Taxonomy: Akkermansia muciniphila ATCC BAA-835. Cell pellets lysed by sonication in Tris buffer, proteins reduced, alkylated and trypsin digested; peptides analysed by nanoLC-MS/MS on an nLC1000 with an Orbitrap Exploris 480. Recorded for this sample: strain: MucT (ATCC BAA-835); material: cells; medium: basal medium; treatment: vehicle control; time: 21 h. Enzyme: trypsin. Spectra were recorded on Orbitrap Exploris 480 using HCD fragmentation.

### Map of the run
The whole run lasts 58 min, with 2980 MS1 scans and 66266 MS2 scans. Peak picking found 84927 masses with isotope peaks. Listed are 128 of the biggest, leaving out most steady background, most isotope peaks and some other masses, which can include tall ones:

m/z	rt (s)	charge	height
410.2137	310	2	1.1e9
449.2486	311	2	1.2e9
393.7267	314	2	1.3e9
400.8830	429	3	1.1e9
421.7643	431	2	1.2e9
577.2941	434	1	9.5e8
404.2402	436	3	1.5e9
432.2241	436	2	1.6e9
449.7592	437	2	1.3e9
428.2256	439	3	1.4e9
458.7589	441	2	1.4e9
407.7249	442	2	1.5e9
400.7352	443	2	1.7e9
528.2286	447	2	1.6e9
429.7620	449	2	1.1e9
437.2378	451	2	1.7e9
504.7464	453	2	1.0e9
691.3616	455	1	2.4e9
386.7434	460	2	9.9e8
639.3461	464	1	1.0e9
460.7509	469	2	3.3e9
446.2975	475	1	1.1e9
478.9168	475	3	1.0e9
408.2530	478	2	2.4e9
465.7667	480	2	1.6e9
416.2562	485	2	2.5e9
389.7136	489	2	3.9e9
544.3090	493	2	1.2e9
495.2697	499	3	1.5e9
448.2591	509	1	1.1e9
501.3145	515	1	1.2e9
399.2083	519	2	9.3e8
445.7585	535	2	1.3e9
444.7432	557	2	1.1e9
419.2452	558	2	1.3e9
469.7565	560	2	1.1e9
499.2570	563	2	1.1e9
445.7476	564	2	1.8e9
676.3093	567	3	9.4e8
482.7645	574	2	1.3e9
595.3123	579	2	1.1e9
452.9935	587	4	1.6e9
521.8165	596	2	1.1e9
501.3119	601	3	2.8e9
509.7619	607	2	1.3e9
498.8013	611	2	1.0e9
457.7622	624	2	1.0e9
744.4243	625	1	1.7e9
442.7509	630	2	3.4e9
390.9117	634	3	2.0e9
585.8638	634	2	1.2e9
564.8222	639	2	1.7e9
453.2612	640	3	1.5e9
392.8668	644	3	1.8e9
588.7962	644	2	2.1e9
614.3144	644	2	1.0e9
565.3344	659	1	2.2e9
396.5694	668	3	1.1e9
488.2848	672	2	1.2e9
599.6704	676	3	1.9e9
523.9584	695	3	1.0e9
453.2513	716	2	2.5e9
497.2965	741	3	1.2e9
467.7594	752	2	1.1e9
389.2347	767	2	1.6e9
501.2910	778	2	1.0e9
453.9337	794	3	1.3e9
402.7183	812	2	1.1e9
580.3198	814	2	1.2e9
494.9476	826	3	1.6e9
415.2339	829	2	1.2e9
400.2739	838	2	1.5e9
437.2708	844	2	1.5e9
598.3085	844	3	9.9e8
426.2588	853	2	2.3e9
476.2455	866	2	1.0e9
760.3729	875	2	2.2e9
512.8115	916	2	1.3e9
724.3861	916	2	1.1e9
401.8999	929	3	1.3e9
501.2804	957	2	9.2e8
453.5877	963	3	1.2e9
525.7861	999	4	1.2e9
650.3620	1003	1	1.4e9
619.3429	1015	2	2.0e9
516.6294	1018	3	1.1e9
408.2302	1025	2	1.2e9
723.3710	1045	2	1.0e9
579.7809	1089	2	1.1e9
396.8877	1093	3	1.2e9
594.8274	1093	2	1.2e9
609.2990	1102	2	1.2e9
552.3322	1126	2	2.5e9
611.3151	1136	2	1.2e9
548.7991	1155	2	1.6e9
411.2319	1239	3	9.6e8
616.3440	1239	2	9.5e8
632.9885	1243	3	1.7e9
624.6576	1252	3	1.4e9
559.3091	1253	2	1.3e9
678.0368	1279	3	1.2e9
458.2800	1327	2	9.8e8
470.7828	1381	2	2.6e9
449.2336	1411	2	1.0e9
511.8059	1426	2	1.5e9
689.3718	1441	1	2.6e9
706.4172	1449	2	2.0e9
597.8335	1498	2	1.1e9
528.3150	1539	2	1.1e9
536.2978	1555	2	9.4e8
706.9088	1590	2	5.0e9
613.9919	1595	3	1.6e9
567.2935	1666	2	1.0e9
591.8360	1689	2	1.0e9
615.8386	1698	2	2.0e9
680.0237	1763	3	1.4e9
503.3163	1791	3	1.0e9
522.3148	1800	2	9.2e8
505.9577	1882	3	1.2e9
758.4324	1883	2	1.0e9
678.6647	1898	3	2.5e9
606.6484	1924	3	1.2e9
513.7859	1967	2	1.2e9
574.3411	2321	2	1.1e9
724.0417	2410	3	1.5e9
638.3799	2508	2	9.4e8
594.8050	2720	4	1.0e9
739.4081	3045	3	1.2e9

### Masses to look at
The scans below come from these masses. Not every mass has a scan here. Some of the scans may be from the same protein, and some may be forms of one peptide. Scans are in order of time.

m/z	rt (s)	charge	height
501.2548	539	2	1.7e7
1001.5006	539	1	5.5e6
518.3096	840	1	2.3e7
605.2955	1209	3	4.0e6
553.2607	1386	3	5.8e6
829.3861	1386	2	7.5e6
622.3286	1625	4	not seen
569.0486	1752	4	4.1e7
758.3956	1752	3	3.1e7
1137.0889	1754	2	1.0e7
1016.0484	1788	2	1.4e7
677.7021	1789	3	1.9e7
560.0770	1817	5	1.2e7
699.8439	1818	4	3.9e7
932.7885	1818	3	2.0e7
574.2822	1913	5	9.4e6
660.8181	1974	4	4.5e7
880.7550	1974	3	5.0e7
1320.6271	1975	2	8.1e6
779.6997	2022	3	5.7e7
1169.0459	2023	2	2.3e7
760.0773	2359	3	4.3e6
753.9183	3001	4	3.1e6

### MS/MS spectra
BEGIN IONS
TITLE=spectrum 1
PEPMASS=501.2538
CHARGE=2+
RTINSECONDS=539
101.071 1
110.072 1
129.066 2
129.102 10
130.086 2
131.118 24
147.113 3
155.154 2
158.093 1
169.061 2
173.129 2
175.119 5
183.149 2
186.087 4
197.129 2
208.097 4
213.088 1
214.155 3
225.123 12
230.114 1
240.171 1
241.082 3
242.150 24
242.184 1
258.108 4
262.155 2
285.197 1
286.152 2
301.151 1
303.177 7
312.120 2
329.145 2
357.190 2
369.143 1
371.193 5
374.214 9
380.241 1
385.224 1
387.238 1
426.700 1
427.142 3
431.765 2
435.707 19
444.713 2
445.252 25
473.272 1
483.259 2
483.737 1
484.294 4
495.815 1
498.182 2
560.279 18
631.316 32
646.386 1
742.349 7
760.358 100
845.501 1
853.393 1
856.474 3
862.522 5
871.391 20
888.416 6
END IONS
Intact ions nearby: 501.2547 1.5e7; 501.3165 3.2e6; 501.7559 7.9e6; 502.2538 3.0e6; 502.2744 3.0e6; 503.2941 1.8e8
Fragment assignments: 760.358 [y8]; 631.316 [y7]; 445.252 [y5]; 242.150 [b2]; 871.391 [y9-17]; 435.707 [y9-18(2+)]; 560.279 [y6]; 225.123 [b2-17]; 374.214 [y4]; 742.349 [y8-18]; 303.177 [y3]; 888.416 [y9]; 175.119 [y1]; 371.193 [b3]; 258.108 [QE internal]; 214.155 [a2]; 329.145 [QEA internal]; 444.713 [y9(2+)]; 357.190 [y4-17]; 286.152 [y3-17]; 129.066 [AG internal]; 230.114 [QE-28 internal]; 158.093 [y1-17]; 101.071 [immonium Q]
Shortlist:
- LQEADAAGAR - almost certain, 99%

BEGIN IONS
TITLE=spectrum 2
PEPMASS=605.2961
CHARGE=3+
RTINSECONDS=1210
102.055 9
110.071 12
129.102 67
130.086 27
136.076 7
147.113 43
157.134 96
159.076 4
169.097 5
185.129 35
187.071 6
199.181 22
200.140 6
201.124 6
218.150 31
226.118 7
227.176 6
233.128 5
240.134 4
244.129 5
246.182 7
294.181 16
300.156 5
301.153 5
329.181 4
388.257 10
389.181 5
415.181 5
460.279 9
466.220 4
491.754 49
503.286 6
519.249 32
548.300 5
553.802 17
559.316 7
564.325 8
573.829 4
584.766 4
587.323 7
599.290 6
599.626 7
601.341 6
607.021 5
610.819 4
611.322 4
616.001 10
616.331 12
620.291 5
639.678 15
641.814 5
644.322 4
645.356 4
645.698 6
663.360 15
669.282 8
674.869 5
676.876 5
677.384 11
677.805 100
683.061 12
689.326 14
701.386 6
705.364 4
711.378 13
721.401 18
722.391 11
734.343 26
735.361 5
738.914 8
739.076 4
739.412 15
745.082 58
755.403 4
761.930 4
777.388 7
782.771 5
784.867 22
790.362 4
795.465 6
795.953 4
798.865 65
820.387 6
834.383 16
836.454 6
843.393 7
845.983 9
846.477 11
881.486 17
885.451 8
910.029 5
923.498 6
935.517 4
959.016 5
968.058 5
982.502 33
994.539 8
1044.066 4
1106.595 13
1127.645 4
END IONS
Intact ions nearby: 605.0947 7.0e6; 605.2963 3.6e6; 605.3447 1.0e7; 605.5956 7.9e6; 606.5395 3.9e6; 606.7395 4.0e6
Fragment assignments: 677.805 [b11(2+)]; 129.102 [y1-18]; 798.865 [b13(2+)]; 147.113 [y1]; 519.249 [b8(2+)]; 218.150 [y2]; 130.086 [y1-17]; 734.343 [b12(2+)]; 834.383 [b14(2+)]; 460.279 [b3]; 102.055 [immonium E]; 599.626 [p-18(3+) 13C]; 136.076 [immonium Y]; 777.388 [y7]; 820.387 [y14-18(2+)]; 599.290 [p-18(3+)]; 200.140 [y2-18]; 201.124 [y2-17]; 300.156 [ADL internal]; 620.291 [b10(2+)]; 329.181 [y3-18]; 584.766 [b9(2+)]
Shortlist:
- RFRYANNDMADLEAK - almost certain, 99%
Likely interfering peptide: ALADLDKTIKKNPQGLAHDAAVK (4+), giving 185.129 [b2]; 246.182 [y2]; 388.257 [y4]; 503.286 [y5]; 711.378 [y7]; 881.486 [y9]; 1106.595 [y11]

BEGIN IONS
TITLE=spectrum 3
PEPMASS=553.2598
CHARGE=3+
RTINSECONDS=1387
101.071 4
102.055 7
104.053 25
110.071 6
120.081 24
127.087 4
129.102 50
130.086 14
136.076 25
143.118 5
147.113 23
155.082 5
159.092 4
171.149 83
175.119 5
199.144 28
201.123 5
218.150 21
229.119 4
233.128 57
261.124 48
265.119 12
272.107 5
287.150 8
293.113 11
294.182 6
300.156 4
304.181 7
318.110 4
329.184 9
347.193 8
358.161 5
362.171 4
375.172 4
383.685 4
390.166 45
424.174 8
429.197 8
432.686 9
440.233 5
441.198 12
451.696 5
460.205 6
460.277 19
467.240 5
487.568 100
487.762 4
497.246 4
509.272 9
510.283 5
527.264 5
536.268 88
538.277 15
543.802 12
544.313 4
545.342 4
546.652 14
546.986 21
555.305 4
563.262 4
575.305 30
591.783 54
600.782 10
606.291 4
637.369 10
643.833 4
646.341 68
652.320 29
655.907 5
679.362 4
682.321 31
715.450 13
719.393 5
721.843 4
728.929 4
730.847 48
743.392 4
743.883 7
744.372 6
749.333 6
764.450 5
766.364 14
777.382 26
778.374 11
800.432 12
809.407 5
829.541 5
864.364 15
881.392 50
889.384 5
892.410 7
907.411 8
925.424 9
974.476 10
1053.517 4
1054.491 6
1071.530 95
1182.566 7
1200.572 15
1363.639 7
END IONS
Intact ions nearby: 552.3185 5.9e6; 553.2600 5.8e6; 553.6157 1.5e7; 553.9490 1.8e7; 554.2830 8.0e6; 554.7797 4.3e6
Compared with scan 2, this peptide measures about 156.11 Da lighter. Recurring here: scan 2's y1, y2 and y7. Shifted by that mass, divided by the ion's charge: scan 2's b8(2+) to 441.198 (b7(2+) here).
Fragment assignments: 646.341 [y6]; 129.102 [y1-18]; 881.392 [b7]; 575.305 [y5]; 652.320 [b5]; 777.382 [y7]; 136.076 [immonium Y]; 104.053 [immonium M]; 120.081 [immonium F]; 147.113 [y1]; 218.150 [y2]; 460.277 [y4]; 864.364 [b7-17]; 538.277 [b4]; 130.086 [y1-17]; 766.364 [b6]; 441.198 [b7(2+)]; 432.686 [b7-17(2+)]; 329.184 [y3-18]; 287.150 [b2-17]; 347.193 [y3]; 429.197 [ADLE internal]; 102.055 [immonium E]; 304.181 [b2]; 892.410 [y8]; 749.333 [b6-17]; 358.161 [DLE internal]; 510.283 [a4]; 467.240 [b3]; 201.123 [y2-17]; 383.685 [b6(2+)]; 318.110 [DMA internal]; 300.156 [ADL internal]; 375.172 [b6-17(2+)]
Shortlist:
- FRYANNDMADLEAK - almost certain, 99%

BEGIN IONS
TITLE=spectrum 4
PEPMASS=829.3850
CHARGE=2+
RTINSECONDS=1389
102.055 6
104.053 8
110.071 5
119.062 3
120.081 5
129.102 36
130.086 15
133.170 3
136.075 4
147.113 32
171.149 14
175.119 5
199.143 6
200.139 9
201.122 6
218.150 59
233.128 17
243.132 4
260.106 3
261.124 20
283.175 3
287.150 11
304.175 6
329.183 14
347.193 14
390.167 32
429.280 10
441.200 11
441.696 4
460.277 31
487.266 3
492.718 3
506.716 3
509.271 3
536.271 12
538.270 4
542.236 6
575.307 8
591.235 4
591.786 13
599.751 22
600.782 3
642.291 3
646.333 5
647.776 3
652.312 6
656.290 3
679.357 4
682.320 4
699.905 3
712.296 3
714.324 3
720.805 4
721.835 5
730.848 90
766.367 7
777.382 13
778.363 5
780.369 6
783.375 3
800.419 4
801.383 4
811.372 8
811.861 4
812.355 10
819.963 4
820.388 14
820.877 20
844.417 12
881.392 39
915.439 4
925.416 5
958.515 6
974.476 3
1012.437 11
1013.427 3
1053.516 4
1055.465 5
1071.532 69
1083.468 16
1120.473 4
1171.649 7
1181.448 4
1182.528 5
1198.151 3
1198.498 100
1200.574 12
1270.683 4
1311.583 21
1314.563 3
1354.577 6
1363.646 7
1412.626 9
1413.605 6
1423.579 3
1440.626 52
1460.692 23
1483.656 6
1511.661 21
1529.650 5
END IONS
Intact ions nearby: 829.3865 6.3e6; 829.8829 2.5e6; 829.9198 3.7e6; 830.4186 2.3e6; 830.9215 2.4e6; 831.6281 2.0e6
The same neutral mass as scan 3, in a different charge state and at about the same time. Shared peaks include scan 3's b7(2+), y1, y2, y3, y4, y5, y6 and y7.
Fragment assignments: 1198.498 [b10]; 218.150 [y2]; 1440.626 [b12]; 881.392 [b7]; 129.102 [y1-18]; 147.113 [y1]; 460.277 [y4]; 599.751 [b10(2+)]; 1511.661 [b13]; 1311.583 [b11]; 820.877 [p-17(2+)]; 1083.468 [b9]; 130.086 [y1-17]; 347.193 [y3]; 820.388 [p-18(2+)]; 329.183 [y3-18]; 777.382 [y7]; 287.150 [b2-17]; 441.200 [b7(2+)]; 1012.437 [b8]; 1412.626 [a12]; 200.139 [y2-18]; 575.307 [y5]; 104.053 [immonium M]; 766.367 [b6]; 201.122 [y2-17]; 1354.577 [y12]; 304.175 [b2]; 652.312 [b5]; 1483.656 [a13]; 102.055 [immonium E]; 542.236 [b9(2+)]; 646.333 [y6]; 120.081 [immonium F]; 243.132 [LE internal]; 591.235 [b10-17(2+)]; 720.805 [b12(2+)]; 1181.448 [b10-17]; 538.270 [b4]; 136.075 [immonium Y]; 506.716 [b8(2+)]; 647.776 [b11-17(2+)]; 1423.579 [b12-17]; 712.296 [b12-17(2+)]; 656.290 [b11(2+)]
Shortlist:
- FRYANNDMADLEAK - almost certain, 99%

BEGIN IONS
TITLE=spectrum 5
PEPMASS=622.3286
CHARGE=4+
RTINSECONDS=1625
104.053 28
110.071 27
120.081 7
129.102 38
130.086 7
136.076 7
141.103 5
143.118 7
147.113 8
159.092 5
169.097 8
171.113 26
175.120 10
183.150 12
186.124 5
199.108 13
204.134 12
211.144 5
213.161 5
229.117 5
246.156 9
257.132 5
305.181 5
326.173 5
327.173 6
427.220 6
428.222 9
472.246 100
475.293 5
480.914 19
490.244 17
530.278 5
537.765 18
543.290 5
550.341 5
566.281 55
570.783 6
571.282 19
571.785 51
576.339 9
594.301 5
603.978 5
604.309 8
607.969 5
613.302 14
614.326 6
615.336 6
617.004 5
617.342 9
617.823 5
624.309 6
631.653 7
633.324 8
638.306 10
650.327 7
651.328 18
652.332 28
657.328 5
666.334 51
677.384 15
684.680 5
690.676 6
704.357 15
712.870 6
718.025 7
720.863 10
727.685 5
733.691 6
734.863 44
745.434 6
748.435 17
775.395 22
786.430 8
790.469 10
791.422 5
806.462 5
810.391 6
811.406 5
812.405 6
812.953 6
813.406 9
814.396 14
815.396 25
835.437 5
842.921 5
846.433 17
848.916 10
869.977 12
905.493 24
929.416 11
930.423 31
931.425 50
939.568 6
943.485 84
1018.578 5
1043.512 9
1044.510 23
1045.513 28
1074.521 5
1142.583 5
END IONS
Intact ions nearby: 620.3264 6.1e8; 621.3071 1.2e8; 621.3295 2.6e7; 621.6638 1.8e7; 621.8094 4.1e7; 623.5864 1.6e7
Fragment assignments: 566.281 [b15(3+)]; 666.334 [b12(2+)]; 734.863 [b13(2+)]; 129.102 [y1-18]; 110.071 [immonium H]; 905.493 [y9]; 490.244 [b13(3+)]; 677.384 [y7]; 204.134 [y2]; 848.916 [b15(2+)]; 790.469 [y8]; 638.306 [b6]; 576.339 [y6]; 617.342 [y17(3+) 13C]; 147.113 [y1]; 604.309 [b16(3+) 13C]; 136.076 [immonium Y]; 130.086 [y1-17]; 120.081 [immonium F]; 1018.578 [y10]; 186.124 [y2-18]; 617.823 [p-18(4+)]; 657.328 [b12-18(2+)]; 603.978 [b16(3+)]; 617.004 [y17(3+)]
Shortlist:
- GRGTHEYRGLFGHIDITTGTLGK - highly likely, 90%

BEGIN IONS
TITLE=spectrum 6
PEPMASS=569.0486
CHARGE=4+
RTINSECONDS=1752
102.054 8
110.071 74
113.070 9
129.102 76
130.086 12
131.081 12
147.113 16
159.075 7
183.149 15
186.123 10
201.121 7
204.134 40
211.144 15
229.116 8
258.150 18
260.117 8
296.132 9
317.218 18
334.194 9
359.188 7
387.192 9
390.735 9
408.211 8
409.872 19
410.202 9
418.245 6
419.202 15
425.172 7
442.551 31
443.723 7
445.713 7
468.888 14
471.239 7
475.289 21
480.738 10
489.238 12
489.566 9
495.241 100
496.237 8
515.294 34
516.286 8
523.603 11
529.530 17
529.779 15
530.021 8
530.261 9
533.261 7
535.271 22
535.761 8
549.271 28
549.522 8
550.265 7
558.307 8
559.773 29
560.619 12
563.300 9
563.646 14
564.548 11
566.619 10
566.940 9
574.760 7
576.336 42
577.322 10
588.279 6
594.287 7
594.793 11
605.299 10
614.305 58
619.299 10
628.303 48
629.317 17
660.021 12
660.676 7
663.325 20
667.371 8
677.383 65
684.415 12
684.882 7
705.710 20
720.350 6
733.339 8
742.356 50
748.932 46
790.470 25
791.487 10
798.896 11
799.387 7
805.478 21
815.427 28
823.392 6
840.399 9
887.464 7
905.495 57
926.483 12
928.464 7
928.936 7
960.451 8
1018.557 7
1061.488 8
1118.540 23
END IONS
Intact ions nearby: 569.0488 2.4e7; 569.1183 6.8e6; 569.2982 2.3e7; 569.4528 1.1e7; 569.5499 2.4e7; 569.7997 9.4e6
Relative to scan 5, the neutral mass is about 213.12 Da lighter. Shared peaks include scan 5's y1, y2, y6, y7, y8 and y9. Shifted by that mass, divided by the ion's charge: that scan's b12(2+) to 559.773 (b10(2+) here), b13(2+) to 628.303 (b11(2+) here), b13(3+) to 419.202 (b11(3+) here), b15(2+) to 742.356 (b13(2+) here), b15(3+) to 495.241 (b13(3+) here).
Fragment assignments: 495.241 [b13(3+)]; 129.102 [y1-18]; 110.071 [immonium H]; 677.383 [y7]; 905.495 [y9]; 742.356 [b13(2+)]; 628.303 [b11(2+)]; 576.336 [y6]; 204.134 [y2]; 559.773 [b10(2+)]; 790.470 [y8]; 1118.540 [b10]; 475.289 [y5]; 705.710 [y19(3+)]; 317.218 [y3]; 529.530 [y19(4+)]; 147.113 [y1]; 529.779 [y19(4+) 13C]; 419.202 [b11(3+)]; 131.081 [a2]; 130.086 [y1-17]; 660.021 [y18(3+)]; 798.896 [b14(2+)]; 564.548 [p-18(4+)]; 619.299 [b17(3+)]; 186.123 [y2-18]; 566.619 [b15(3+)]; 296.132 [b3]; 229.116 [ID internal]; 102.054 [immonium E]; 928.464 [b17(2+)]; 159.075 [b2]; 425.172 [b4]; 201.121 [y4-17(2+)]
Shortlist:
- GTHEYRGLFGHIDITTGTLGK - almost certain, 99%

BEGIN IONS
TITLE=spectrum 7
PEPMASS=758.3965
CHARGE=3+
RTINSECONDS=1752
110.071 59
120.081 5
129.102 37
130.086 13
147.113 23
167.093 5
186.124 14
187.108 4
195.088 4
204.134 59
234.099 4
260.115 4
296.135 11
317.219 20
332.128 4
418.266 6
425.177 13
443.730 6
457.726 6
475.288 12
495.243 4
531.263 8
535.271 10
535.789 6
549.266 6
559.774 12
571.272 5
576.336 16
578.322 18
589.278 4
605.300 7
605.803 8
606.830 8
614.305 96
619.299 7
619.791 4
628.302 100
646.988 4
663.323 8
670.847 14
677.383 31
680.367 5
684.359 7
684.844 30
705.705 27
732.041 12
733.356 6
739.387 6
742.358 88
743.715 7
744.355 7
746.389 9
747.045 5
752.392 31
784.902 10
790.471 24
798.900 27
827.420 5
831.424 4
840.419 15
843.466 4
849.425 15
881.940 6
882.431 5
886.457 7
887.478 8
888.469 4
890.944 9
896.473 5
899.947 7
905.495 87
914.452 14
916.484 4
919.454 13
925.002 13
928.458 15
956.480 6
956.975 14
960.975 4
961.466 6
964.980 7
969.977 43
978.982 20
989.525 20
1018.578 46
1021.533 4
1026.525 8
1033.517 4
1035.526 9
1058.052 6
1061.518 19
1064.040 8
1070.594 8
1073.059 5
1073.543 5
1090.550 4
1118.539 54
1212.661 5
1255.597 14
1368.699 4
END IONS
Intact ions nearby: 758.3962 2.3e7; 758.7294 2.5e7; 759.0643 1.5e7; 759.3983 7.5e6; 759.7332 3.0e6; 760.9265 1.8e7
The same neutral mass as scan 6, at another charge and at about the same time. Shared peaks include scan 6's y2, y3, y5, y6, y7, y8, y9 and y19(3+).
Fragment assignments: 628.302 [b11(2+)]; 742.358 [b13(2+)]; 905.495 [y9]; 204.134 [y2]; 110.071 [immonium H]; 1118.539 [b10]; 1018.578 [y10]; 969.977 [b18-18(2+)]; 129.102 [y1-18]; 752.392 [p-18(3+)]; 677.383 [y7]; 684.844 [b12(2+)]; 798.900 [b14(2+)]; 705.705 [y19(3+)]; 790.471 [y8]; 147.113 [y1]; 317.219 [y3]; 989.525 [y18(2+)]; 978.982 [b18(2+)]; 1061.518 [b9]; 578.322 [y11(2+)]; 576.336 [y6]; 849.425 [b15(2+)]; 840.419 [b15-18(2+)]; 928.458 [b17(2+)]; 914.452 [b8]; 186.124 [y2-18]; 1255.597 [b11]; 919.454 [b17-18(2+)]; 925.002 [y17(2+)]; 130.086 [y1-17]; 425.177 [b4]; 475.288 [y5]; 559.774 [b10(2+)]; 296.135 [b3]; 890.944 [b16-18(2+)]; 1035.526 [b19(2+)]; 1064.040 [b20(2+)]; 606.830 [y12(2+)]; 1026.525 [b19-18(2+)]; 887.478 [y9-18]; 531.263 [b9(2+)]; 899.947 [b16(2+)]; 886.457 [a8]; 619.299 [b11-18(2+)]; 1058.052 [y19(2+)]; 418.266 [y4]; 739.387 [y20(3+)]; 733.356 [b13-18(2+)]; 457.726 [b8(2+)]; 167.093 [GH-28 internal]; 120.081 [immonium F]; 1212.661 [y12]; 680.367 [y13(2+)]; 195.088 [GH internal]; 619.791 [b11-17(2+)]; 1033.517 [a9]; 916.484 [y17-17(2+)]; 843.466 [y16(2+)]; 888.469 [y9-17]; 1090.550 [a10]; 187.108 [y2-17]
Shortlist:
- GTHEYRGLFGHIDITTGTLGK - almost certain, 99%

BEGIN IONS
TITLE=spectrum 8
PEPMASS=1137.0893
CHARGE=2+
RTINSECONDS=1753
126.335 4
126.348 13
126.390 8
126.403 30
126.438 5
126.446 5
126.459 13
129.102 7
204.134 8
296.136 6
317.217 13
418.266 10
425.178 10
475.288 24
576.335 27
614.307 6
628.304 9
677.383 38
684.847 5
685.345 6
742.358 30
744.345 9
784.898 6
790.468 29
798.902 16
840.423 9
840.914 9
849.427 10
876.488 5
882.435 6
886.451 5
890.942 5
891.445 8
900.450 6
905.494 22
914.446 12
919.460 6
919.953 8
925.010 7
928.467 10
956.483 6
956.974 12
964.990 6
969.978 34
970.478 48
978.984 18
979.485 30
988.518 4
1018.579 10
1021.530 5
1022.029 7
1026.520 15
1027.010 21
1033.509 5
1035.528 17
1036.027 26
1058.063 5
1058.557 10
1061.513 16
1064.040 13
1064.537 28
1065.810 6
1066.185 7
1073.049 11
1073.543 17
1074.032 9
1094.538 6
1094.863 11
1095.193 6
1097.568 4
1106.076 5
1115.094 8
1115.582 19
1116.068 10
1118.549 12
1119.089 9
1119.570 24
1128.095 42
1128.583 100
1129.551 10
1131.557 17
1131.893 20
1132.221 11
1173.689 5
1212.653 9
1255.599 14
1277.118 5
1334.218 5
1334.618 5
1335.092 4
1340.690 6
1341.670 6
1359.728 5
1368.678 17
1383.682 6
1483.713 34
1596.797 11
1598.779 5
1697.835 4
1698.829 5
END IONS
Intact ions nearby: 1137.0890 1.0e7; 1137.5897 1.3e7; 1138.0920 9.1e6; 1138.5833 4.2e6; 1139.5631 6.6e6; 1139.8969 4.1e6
Same neutral mass as scan 6, at another charge and at about the same time. The peaks in common include that scan's b17(2+), y2, y3, y5, y6, y7, y8 and y9.
Fragment assignments: 1128.583 [p-17(2+)]; 970.478 [b18-17(2+)]; 1128.095 [p-18(2+)]; 677.383 [y7]; 1483.713 [b13]; 969.978 [b18-18(2+)]; 979.485 [b18(2+) 13C]; 742.358 [b13(2+)]; 790.468 [y8]; 1064.537 [b20(2+) 13C]; 576.335 [y6]; 1036.027 [b19(2+) 13C]; 475.288 [y5]; 905.494 [y9]; 1027.010 [b19-17(2+)]; 978.984 [b18(2+)]; 1035.528 [b19(2+)]; 1368.678 [b12]; 798.902 [b14(2+)]; 1061.513 [b9]; 1026.520 [b19-18(2+)]; 1255.599 [b11]; 1064.040 [b20(2+)]; 317.217 [y3]; 914.446 [b8]; 1118.549 [b10]; 1596.797 [b14]; 849.427 [b15(2+)]; 1018.579 [y10]; 418.266 [y4]; 1058.557 [y19(2+) 13C]; 425.178 [b4]; 928.467 [b17(2+)]; 744.345 [b6]; 840.914 [b15-17(2+)]; 840.423 [b15-18(2+)]; 628.304 [b11(2+)]; 1212.653 [y12]; 204.134 [y2]; 919.953 [b17-17(2+)]; 891.445 [b16-17(2+)]; 129.102 [y1-18]; 925.010 [y17(2+)]; 1340.690 [a12]; 919.460 [b17-18(2+)]; 296.136 [b3]; 685.345 [b12(2+) 13C]; 890.942 [b16-18(2+)]; 886.451 [a8]; 1698.829 [b15 13C]; 1058.063 [y19(2+)]; 684.847 [b12(2+)]; 1359.728 [y13]; 1697.835 [b15]
Shortlist:
- GTHEYRGLFGHIDITTGTLGK - almost certain, 99%

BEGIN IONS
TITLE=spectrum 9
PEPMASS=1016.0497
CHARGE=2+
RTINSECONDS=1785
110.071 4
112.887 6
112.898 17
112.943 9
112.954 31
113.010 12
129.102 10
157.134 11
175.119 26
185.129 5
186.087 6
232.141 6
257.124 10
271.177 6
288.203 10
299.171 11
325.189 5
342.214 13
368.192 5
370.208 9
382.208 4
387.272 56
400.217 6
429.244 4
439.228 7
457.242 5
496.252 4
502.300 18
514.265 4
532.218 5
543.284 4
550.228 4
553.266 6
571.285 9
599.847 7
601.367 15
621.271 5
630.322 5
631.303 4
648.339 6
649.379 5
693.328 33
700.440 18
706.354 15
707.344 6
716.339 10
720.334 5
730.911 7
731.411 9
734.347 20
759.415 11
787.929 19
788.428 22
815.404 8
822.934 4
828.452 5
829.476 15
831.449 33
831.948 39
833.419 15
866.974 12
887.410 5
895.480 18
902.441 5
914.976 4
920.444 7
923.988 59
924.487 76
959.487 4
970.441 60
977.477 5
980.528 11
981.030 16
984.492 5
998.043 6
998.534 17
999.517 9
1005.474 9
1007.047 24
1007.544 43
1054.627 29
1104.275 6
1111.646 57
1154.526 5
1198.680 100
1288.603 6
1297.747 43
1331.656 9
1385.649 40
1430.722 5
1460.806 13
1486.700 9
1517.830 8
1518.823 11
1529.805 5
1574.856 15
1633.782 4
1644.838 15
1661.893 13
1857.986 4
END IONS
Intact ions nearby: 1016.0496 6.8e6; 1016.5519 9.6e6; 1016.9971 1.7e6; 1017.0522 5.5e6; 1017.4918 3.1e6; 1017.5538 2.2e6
Fragment assignments: 1198.680 [y11]; 924.487 [y19(2+) 13C]; 923.988 [y19(2+)]; 1111.646 [y10]; 387.272 [y3]; 1007.544 [p-17(2+)]; 1297.747 [y12]; 831.948 [y16(2+) 13C]; 831.449 [y16(2+)]; 1054.627 [y9]; 175.119 [y1]; 1007.047 [p-18(2+)]; 788.428 [y15(2+) 13C]; 734.347 [b9]; 787.929 [y15(2+)]; 502.300 [y4]; 700.440 [y6]; 895.480 [y18(2+)]; 981.030 [y20(2+) 13C]; 706.354 [a9]; 833.419 [b10]; 601.367 [y5]; 1574.856 [y15]; 1644.838 [b18]; 829.476 [y7]; 342.214 [a5]; 1661.893 [y16]; 1460.806 [y13]; 866.974 [y17(2+)]; 1518.823 [y14 13C]; 759.415 [y14(2+)]; 157.134 [a2]; 299.171 [b4]; 980.528 [y20(2+)]; 716.339 [b9-18]; 288.203 [y2]; 571.285 [b8]; 370.208 [b5]; 1331.656 [b15]; 731.411 [y13(2+) 13C]; 815.404 [b10-18]; 1517.830 [y14]; 920.444 [b11]; 730.911 [y13(2+)]; 599.847 [y11(2+)]; 439.228 [b6-18]; 186.087 [GGA internal]; 271.177 [y2-17]; 553.266 [b8-18]; 457.242 [b6]; 902.441 [b11-18]; 649.379 [y12(2+)]; 185.129 [b2]; 1529.805 [b17]; 977.477 [b12]; 1430.722 [b16]; 514.265 [b7]; 429.244 [a6]; 496.252 [b7-18]; 914.976 [y19-18(2+)]; 822.934 [y16-17(2+)]
Shortlist:
- ALGGASGGYVSGPKEVVDVLR - almost certain, 99%

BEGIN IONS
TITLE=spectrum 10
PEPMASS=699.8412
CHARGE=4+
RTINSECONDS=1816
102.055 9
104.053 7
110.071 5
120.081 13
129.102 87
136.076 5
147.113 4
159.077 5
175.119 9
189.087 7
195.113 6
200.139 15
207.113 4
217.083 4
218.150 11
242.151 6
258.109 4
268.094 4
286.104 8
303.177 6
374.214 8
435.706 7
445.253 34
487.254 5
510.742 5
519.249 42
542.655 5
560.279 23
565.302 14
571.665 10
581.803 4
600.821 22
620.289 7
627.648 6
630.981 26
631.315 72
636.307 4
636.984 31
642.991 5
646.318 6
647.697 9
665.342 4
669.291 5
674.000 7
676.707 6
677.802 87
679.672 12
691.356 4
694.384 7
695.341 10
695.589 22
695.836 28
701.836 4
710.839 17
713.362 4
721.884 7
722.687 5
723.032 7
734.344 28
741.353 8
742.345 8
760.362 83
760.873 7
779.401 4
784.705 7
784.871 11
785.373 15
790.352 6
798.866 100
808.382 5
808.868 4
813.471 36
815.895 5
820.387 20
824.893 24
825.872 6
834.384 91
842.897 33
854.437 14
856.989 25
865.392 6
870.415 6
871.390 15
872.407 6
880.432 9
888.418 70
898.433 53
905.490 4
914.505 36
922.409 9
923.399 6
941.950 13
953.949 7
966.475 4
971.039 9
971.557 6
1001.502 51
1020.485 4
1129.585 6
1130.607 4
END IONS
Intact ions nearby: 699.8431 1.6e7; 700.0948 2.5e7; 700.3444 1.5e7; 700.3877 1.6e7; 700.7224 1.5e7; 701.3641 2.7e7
Compared with scan 2, the neutral mass is about 982.47 Da heavier. The peaks in common include that scan's b8(2+), b10(2+), b11(2+), b12(2+), b13(2+) and b14(2+).
Fragment assignments: 798.866 [b13(2+)]; 834.384 [b14(2+)]; 677.802 [b11(2+)]; 760.362 [y8]; 631.315 [y7]; 888.418 [y9]; 898.433 [b15(2+)]; 1001.502 [y10]; 519.249 [b8(2+)]; 445.253 [y5]; 636.984 [b16(3+)]; 734.344 [b12(2+)]; 695.836 [p-17(4+) 13C]; 560.279 [y6]; 695.589 [p-17(4+)]; 600.821 [y12(2+)]; 871.390 [y9-17]; 200.139 [AK internal]; 565.302 [y11(2+)]; 120.081 [immonium F]; 679.672 [b17(3+)]; 695.341 [p-18(4+)]; 175.119 [y1]; 880.432 [y17(2+)]; 102.055 [immonium E]; 742.345 [y8-18]; 374.214 [y4]; 784.705 [b20(3+)]; 620.289 [b10(2+)]; 694.384 [b5]; 435.706 [y9-18(2+)]; 721.884 [y14(2+)]; 104.053 [immonium M]; 870.415 [y9-18]; 242.151 [LQ internal]; 790.352 [b13-17(2+)]; 825.872 [b14-17(2+)]; 303.177 [y3]; 722.687 [b18(3+)]; 669.291 [b11-17(2+)]; 808.382 [b21(3+)]; 136.076 [immonium Y]; 510.742 [b8-17(2+)]; 258.109 [QE internal]; 665.342 [y13(2+)]; 779.401 [y15(2+)]
Shortlist:
- RFRYANNDMADLEAKLQEADAAGAR - almost certain, 99%

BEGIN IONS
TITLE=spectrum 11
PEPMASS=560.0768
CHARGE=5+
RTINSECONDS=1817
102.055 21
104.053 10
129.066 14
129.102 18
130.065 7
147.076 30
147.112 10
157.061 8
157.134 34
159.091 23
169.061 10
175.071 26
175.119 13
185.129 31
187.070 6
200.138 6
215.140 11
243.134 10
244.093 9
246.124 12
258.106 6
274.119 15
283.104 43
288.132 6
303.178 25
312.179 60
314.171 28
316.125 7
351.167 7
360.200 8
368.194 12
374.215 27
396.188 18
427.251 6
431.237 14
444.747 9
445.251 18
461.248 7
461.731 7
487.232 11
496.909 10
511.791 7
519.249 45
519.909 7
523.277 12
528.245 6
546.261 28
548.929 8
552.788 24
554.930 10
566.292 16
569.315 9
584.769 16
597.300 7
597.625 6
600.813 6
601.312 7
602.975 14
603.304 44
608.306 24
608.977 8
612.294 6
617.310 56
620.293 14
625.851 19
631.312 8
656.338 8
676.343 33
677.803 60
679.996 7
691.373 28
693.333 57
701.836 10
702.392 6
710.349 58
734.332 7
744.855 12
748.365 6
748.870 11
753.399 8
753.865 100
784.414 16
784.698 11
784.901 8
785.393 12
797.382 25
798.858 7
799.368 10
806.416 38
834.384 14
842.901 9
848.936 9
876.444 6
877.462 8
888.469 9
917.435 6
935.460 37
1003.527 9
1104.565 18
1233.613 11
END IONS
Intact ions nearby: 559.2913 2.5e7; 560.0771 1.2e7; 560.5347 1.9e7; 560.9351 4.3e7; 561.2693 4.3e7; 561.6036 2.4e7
The same neutral mass as scan 10, in a different charge state and at about the same time. Shared peaks include scan 10's b14(2+), b20(3+), y1, y3, y4, y5, y7 and y12(2+).
Fragment assignments: 677.803 [b11(2+)]; 312.179 [b4(2+)]; 519.249 [b8(2+)]; 806.416 [y16-17(2+)]; 314.171 [LEA internal]; 374.215 [y4]; 303.178 [y3]; 102.055 [immonium E]; 445.251 [y5]; 584.769 [b9(2+)]; 834.384 [b14(2+)]; 620.293 [b10(2+)]; 175.119 [y1]; 784.698 [b20(3+)]; 104.053 [immonium M]; 631.312 [y7]; 656.338 [y13-18(2+)]; 461.731 [b7(2+)]; 734.332 [b12(2+)]; 798.858 [b13(2+)]; 601.312 [y12(2+) 13C]; 600.813 [y12(2+)]; 258.106 [ADA internal]
Shortlist:
- RFRYANNDMADLEAKLQEADAAGAR - almost certain, 99%

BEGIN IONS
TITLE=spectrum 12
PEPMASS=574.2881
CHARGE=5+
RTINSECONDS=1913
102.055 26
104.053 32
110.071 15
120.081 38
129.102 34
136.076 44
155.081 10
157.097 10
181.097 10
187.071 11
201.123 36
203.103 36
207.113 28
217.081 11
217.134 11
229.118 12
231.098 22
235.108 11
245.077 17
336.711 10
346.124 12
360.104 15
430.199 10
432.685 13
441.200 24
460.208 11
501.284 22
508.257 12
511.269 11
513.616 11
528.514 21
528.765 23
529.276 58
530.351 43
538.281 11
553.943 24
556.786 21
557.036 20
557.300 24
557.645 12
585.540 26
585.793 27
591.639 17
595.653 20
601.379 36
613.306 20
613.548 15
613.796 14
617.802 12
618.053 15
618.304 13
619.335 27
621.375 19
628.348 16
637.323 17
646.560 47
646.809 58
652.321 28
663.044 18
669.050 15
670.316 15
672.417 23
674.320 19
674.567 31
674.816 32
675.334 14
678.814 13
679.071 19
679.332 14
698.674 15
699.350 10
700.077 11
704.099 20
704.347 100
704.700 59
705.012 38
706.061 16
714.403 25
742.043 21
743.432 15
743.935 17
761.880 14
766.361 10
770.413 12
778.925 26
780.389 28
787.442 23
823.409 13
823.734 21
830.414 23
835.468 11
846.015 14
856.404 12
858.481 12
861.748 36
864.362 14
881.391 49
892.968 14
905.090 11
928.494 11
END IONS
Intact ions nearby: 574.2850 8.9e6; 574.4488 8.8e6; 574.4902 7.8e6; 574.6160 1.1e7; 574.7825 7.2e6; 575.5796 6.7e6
Against scan 3, this peptide measures about 1209.65 Da heavier. Shared peaks include scan 3's b4, b5, b6, b7 and b7(2+).
Fragment assignments: 881.391 [b7]; 136.076 [immonium Y]; 120.081 [immonium F]; 601.379 [y6]; 129.102 [y1-18]; 104.053 [immonium M]; 652.321 [b5]; 619.335 [y18(3+)]; 778.925 [y15(2+)]; 102.055 [immonium E]; 714.403 [y14(2+)]; 441.200 [b7(2+)]; 787.442 [y8]; 672.417 [y7]; 595.653 [y17(3+)]; 864.362 [b7-17]; 432.685 [b7-17(2+)]; 858.481 [y9]; 770.413 [y8-17]; 928.494 [y18(2+)]; 835.468 [y16(2+)]; 538.281 [b4]; 766.361 [b6]; 336.711 [y7(2+)]
Shortlist:
- FRYANNDMADLEAKLQEADAAGARVK - almost certain, 99%

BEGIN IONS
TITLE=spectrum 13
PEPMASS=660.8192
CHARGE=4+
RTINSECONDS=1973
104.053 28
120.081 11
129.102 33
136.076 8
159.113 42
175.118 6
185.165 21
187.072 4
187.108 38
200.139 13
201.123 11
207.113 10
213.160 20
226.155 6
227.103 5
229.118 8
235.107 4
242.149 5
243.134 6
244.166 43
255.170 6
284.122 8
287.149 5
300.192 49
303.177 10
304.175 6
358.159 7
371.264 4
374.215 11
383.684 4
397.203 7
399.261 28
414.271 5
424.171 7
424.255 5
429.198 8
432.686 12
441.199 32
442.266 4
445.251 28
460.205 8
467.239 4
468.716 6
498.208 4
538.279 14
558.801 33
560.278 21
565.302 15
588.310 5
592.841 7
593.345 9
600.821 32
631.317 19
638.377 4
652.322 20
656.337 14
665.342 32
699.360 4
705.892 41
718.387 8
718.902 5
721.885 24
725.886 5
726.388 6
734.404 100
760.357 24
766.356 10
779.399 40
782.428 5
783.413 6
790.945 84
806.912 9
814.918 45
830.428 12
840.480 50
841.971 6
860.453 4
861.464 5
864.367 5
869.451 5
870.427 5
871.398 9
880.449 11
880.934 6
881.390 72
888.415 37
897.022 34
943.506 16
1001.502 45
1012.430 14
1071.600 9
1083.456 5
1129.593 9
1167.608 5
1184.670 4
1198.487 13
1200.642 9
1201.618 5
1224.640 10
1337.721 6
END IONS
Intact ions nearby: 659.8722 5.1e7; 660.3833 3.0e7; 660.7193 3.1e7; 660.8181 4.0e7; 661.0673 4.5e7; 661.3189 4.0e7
Relative to scan 10, the neutral mass is about 156.09 Da lighter. Shared peaks include that scan's y8, y9, y10, y11(2+), y12(2+), y13(2+), y14(2+) and y15(2+). Moved by the same mass, divided by the ion's charge: that scan's b8(2+) to 441.199 (b7(2+) here).
Fragment assignments: 881.390 [b7]; 814.918 [y16(2+)]; 1001.502 [y10]; 779.399 [y15(2+)]; 888.415 [y9]; 665.342 [y13(2+)]; 441.199 [b7(2+)]; 600.821 [y12(2+)]; 445.251 [y5]; 104.053 [immonium M]; 721.885 [y14(2+)]; 760.357 [y8]; 560.278 [y6]; 652.322 [b5]; 631.317 [y7]; 565.302 [y11(2+)]; 1012.430 [b8]; 538.279 [b4]; 656.337 [y13-18(2+)]; 1198.487 [b10]; 200.139 [AK internal]; 432.686 [b7-17(2+)]; 201.123 [DL-28 internal]; 374.215 [y4]; 120.081 [immonium F]; 303.177 [y3]; 766.356 [b6]; 207.113 [YA-28 internal]; 871.398 [y9-17]; 1129.593 [y11]; 1200.642 [y12]; 429.198 [ADLE internal]; 229.118 [DL internal]; 136.076 [immonium Y]; 358.159 [DLE internal]; 304.175 [b2]; 175.118 [y1]; 243.134 [LE internal]; 864.367 [b7-17]; 287.149 [b2-17]; 1083.456 [b9]; 242.149 [LQ internal]; 498.208 [b8-17(2+)]; 383.684 [b6(2+)]; 187.072 [AD internal]; 467.239 [b3]; 442.266 [LEAK internal]; 235.107 [YA internal]
Shortlist:
- FRYANNDMADLEAKLQEADAAGAR - almost certain, 99%

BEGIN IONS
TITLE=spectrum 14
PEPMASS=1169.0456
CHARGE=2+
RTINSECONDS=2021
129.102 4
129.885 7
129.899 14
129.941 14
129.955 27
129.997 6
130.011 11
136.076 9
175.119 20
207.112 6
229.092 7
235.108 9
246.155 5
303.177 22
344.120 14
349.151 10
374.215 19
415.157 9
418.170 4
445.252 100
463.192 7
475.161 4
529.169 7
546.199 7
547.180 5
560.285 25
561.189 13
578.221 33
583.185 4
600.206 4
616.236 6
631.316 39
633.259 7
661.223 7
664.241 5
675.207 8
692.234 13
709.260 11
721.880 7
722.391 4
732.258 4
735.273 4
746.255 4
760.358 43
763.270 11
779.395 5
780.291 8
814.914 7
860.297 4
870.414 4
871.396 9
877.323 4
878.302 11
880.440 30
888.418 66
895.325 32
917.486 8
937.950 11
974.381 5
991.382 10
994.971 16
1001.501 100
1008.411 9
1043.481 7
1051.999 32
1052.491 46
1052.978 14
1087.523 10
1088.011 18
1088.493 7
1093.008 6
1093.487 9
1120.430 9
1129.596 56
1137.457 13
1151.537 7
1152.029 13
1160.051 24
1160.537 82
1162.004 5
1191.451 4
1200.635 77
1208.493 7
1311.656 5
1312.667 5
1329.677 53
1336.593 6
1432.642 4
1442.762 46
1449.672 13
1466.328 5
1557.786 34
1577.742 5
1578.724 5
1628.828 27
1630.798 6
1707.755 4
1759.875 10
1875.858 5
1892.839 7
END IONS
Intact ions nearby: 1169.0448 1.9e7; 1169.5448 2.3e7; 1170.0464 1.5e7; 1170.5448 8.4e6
Compared with scan 13, the neutral mass is about 303.17 Da lighter. Recurring here: scan 13's y8, y9, y10, y11, y12, y14(2+), y15(2+) and y16(2+). Shifted by that mass: that scan's b4 to 235.108 (b2 here), b5 to 349.151 (b3 here), b6 to 463.192 (b4 here), b7 to 578.221 (b5 here), b8 to 709.260 (b6 here).
Fragment assignments: 445.252 [y5]; 1001.501 [y10]; 1160.537 [p-17(2+)]; 1200.635 [y12]; 888.418 [y9]; 1129.596 [y11]; 1329.677 [y13]; 1442.762 [y14]; 760.358 [y8]; 631.316 [y7]; 1557.786 [y15]; 578.221 [b5]; 1051.999 [y20(2+)]; 895.325 [b8]; 880.440 [y17(2+)]; 1628.828 [y16]; 560.285 [y6]; 1160.051 [p-18(2+)]; 303.177 [y3]; 175.119 [y1]; 374.215 [y4]; 994.971 [y19(2+)]; 344.120 [NND internal]; 1449.672 [b13]; 1137.457 [b10]; 692.234 [b6-17]; 561.189 [b5-17]; 763.270 [b7-17]; 878.302 [b8-17]; 709.260 [b6]; 937.950 [y18(2+)]; 1087.523 [y21(2+)]; 349.151 [b3]; 1759.875 [y17]; 991.382 [b9-17]; 136.076 [immonium Y]; 871.396 [y9-17]; 235.108 [b2]; 415.157 [ANND internal]; 1120.430 [b10-17]; 1008.411 [b9]; 780.291 [b7]; 229.092 [NN internal]; 721.880 [y14(2+)]; 463.192 [b4]; 814.914 [y16(2+)]; 1208.493 [b11]; 1043.481 [y20-17(2+)]; 1892.839 [b17]; 1336.593 [b12]; 207.112 [a2]; 779.395 [y15(2+)]; 246.155 [y2]; 1312.667 [y13-18 13C]; 1577.742 [b14]; 1311.656 [y13-18]; 475.161 [NNDM internal]; 877.323 [b8-18]; 1191.451 [b11-17]; 870.414 [y9-18]; 1432.642 [b13-17]
Shortlist:
- YANNDMADLEAKLQEADAAGAR - almost certain, 99%

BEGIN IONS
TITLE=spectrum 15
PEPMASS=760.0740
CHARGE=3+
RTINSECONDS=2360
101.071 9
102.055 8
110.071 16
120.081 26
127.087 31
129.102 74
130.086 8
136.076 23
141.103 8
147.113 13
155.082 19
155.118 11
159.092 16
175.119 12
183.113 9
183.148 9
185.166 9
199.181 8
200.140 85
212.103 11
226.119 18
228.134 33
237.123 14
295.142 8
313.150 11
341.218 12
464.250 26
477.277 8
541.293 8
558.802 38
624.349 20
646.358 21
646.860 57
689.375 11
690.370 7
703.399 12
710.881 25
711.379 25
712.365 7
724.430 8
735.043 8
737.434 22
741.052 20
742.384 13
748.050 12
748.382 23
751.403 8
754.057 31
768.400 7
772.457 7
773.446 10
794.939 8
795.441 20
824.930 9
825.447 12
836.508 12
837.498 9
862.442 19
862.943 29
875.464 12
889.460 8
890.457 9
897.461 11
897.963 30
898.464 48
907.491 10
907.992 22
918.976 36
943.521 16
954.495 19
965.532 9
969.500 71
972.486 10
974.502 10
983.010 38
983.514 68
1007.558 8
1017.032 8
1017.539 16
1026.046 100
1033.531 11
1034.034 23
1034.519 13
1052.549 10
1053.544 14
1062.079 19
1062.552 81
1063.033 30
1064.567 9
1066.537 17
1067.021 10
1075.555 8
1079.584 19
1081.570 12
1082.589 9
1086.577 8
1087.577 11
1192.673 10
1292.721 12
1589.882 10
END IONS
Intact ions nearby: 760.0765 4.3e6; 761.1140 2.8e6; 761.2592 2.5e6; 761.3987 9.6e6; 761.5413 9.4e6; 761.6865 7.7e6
Fragment assignments: 1026.046 [y18(2+)]; 200.140 [a2]; 969.500 [y17(2+)]; 918.976 [y16(2+)]; 228.134 [b2]; 711.379 [y12(2+) 13C]; 710.881 [y12(2+)]; 136.076 [immonium Y]; 1017.539 [y18-18(2+) 13C]; 341.218 [b3]; 875.464 [y15(2+)]; 175.119 [y1]; 897.461 [b9-18]; 1052.549 [b19(2+)]; 824.930 [y14(2+)]; 1082.589 [y19(2+)]; 1017.032 [y18-18(2+)]; 102.055 [immonium E]; 768.400 [y13(2+)]
Shortlist:
- NILTSTLDGLRAEGLYKEER - highly likely, 90%

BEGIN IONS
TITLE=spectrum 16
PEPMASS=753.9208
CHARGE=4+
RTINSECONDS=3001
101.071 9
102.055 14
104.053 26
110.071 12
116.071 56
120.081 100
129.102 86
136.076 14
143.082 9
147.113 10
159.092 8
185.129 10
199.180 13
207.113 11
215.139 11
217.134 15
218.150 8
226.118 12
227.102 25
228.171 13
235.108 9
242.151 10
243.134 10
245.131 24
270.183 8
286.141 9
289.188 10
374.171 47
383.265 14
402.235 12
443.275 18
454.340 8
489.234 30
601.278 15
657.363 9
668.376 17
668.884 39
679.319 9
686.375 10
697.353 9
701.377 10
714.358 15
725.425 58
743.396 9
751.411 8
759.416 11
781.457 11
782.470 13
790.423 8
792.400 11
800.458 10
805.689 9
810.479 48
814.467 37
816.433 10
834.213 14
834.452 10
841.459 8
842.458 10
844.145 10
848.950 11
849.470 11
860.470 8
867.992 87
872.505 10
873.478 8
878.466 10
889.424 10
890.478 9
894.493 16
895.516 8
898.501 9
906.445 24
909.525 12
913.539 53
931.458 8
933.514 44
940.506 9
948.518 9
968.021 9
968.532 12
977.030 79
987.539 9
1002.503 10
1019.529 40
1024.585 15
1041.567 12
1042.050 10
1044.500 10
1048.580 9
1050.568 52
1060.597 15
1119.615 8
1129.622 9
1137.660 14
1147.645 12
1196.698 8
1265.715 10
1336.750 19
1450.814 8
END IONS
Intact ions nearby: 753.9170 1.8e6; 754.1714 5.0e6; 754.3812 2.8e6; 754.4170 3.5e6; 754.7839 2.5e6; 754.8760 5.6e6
Fragment assignments: 120.081 [immonium F]; 867.992 [y16(2+)]; 129.102 [y1-18]; 977.030 [y18(2+)]; 725.425 [y13(2+)]; 913.539 [b9]; 1050.568 [y19(2+)]; 810.479 [y15(2+)]; 933.514 [y17(2+)]; 668.884 [y12(2+)]; 814.467 [b8]; 104.053 [immonium M]; 1336.750 [y12]; 668.376 [y6]; 1024.585 [y9]; 1060.597 [b10]; 102.055 [immonium E]; 1137.660 [y10]; 228.171 [b2]; 1041.567 [y19-18(2+)]; 110.071 [immonium H]; 1147.645 [b11]; 215.139 [EL-28 internal]; 781.457 [y7]; 207.113 [FS-28 internal]; 1265.715 [y11]; 243.134 [EL internal]; 1042.050 [y19-17(2+)]; 185.129 [IA internal]; 289.188 [y3]; 147.113 [y1]; 242.151 [QL internal]; 235.108 [FS internal]; 143.082 [AA internal]; 1129.622 [b11-18]; 286.141 [DGI internal]; 101.071 [immonium Q]; 968.021 [y18-18(2+)]; 697.353 [b13(2+)]; 454.340 [b4]; 1119.615 [y21-18(2+)]; 895.516 [b9-18]; 218.150 [y2]
Shortlist:
- VKLISTDGVFSMDGIIAQLDKIHELAAK - almost certain, 99%
Likely interfering peptide: MLAYEALNIPFEP (2+), giving 116.071 [y1]; 245.131 [b2]; 489.234 [y4]; 792.400 [b7]; 906.445 [b8]; 1019.529 [b9]

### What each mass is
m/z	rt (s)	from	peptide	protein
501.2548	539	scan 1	LQEADAAGAR	kbl
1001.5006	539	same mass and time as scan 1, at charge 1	LQEADAAGAR	kbl
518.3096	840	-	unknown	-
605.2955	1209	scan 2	RFRYANNDMADLEAK	kbl
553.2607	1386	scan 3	FRYANNDMADLEAK	kbl
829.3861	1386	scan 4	FRYANNDMADLEAK	kbl
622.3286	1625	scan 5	GRGTHEYRGLFGHIDITTGTLGK	kbl
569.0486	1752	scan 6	GTHEYRGLFGHIDITTGTLGK	kbl
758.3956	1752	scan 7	GTHEYRGLFGHIDITTGTLGK	kbl
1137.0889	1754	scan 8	GTHEYRGLFGHIDITTGTLGK	kbl
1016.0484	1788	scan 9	ALGGASGGYVSGPKEVVDVLR	kbl
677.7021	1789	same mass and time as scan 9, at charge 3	ALGGASGGYVSGPKEVVDVLR	kbl
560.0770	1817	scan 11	RFRYANNDMADLEAKLQEADAAGAR	kbl
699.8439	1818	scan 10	RFRYANNDMADLEAKLQEADAAGAR	kbl
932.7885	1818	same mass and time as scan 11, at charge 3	RFRYANNDMADLEAKLQEADAAGAR	kbl
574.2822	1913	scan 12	FRYANNDMADLEAKLQEADAAGARVK	kbl
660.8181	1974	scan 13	FRYANNDMADLEAKLQEADAAGAR	kbl
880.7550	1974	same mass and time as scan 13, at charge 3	FRYANNDMADLEAKLQEADAAGAR	kbl
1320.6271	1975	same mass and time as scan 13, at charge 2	FRYANNDMADLEAKLQEADAAGAR	kbl
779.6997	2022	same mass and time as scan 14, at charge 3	YANNDMADLEAKLQEADAAGAR	kbl
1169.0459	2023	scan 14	YANNDMADLEAKLQEADAAGAR	kbl
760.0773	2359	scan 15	NILTSTLDGLRAEGLYKEER	kbl
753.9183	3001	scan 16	VKLISTDGVFSMDGIIAQLDKIHELAAK	kbl

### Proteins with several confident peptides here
- Scans 1, 2, 3, 4, 5, 6, 7, 8, 9, 10, 11, 12, 13, 14, 15 and 16: 12 peptides of 2-amino-3-ketobutyrate coenzyme A ligase (kbl, B2ULD3). These scans cover residues 8-27, 151-203 and 223-266 of its 399 residues.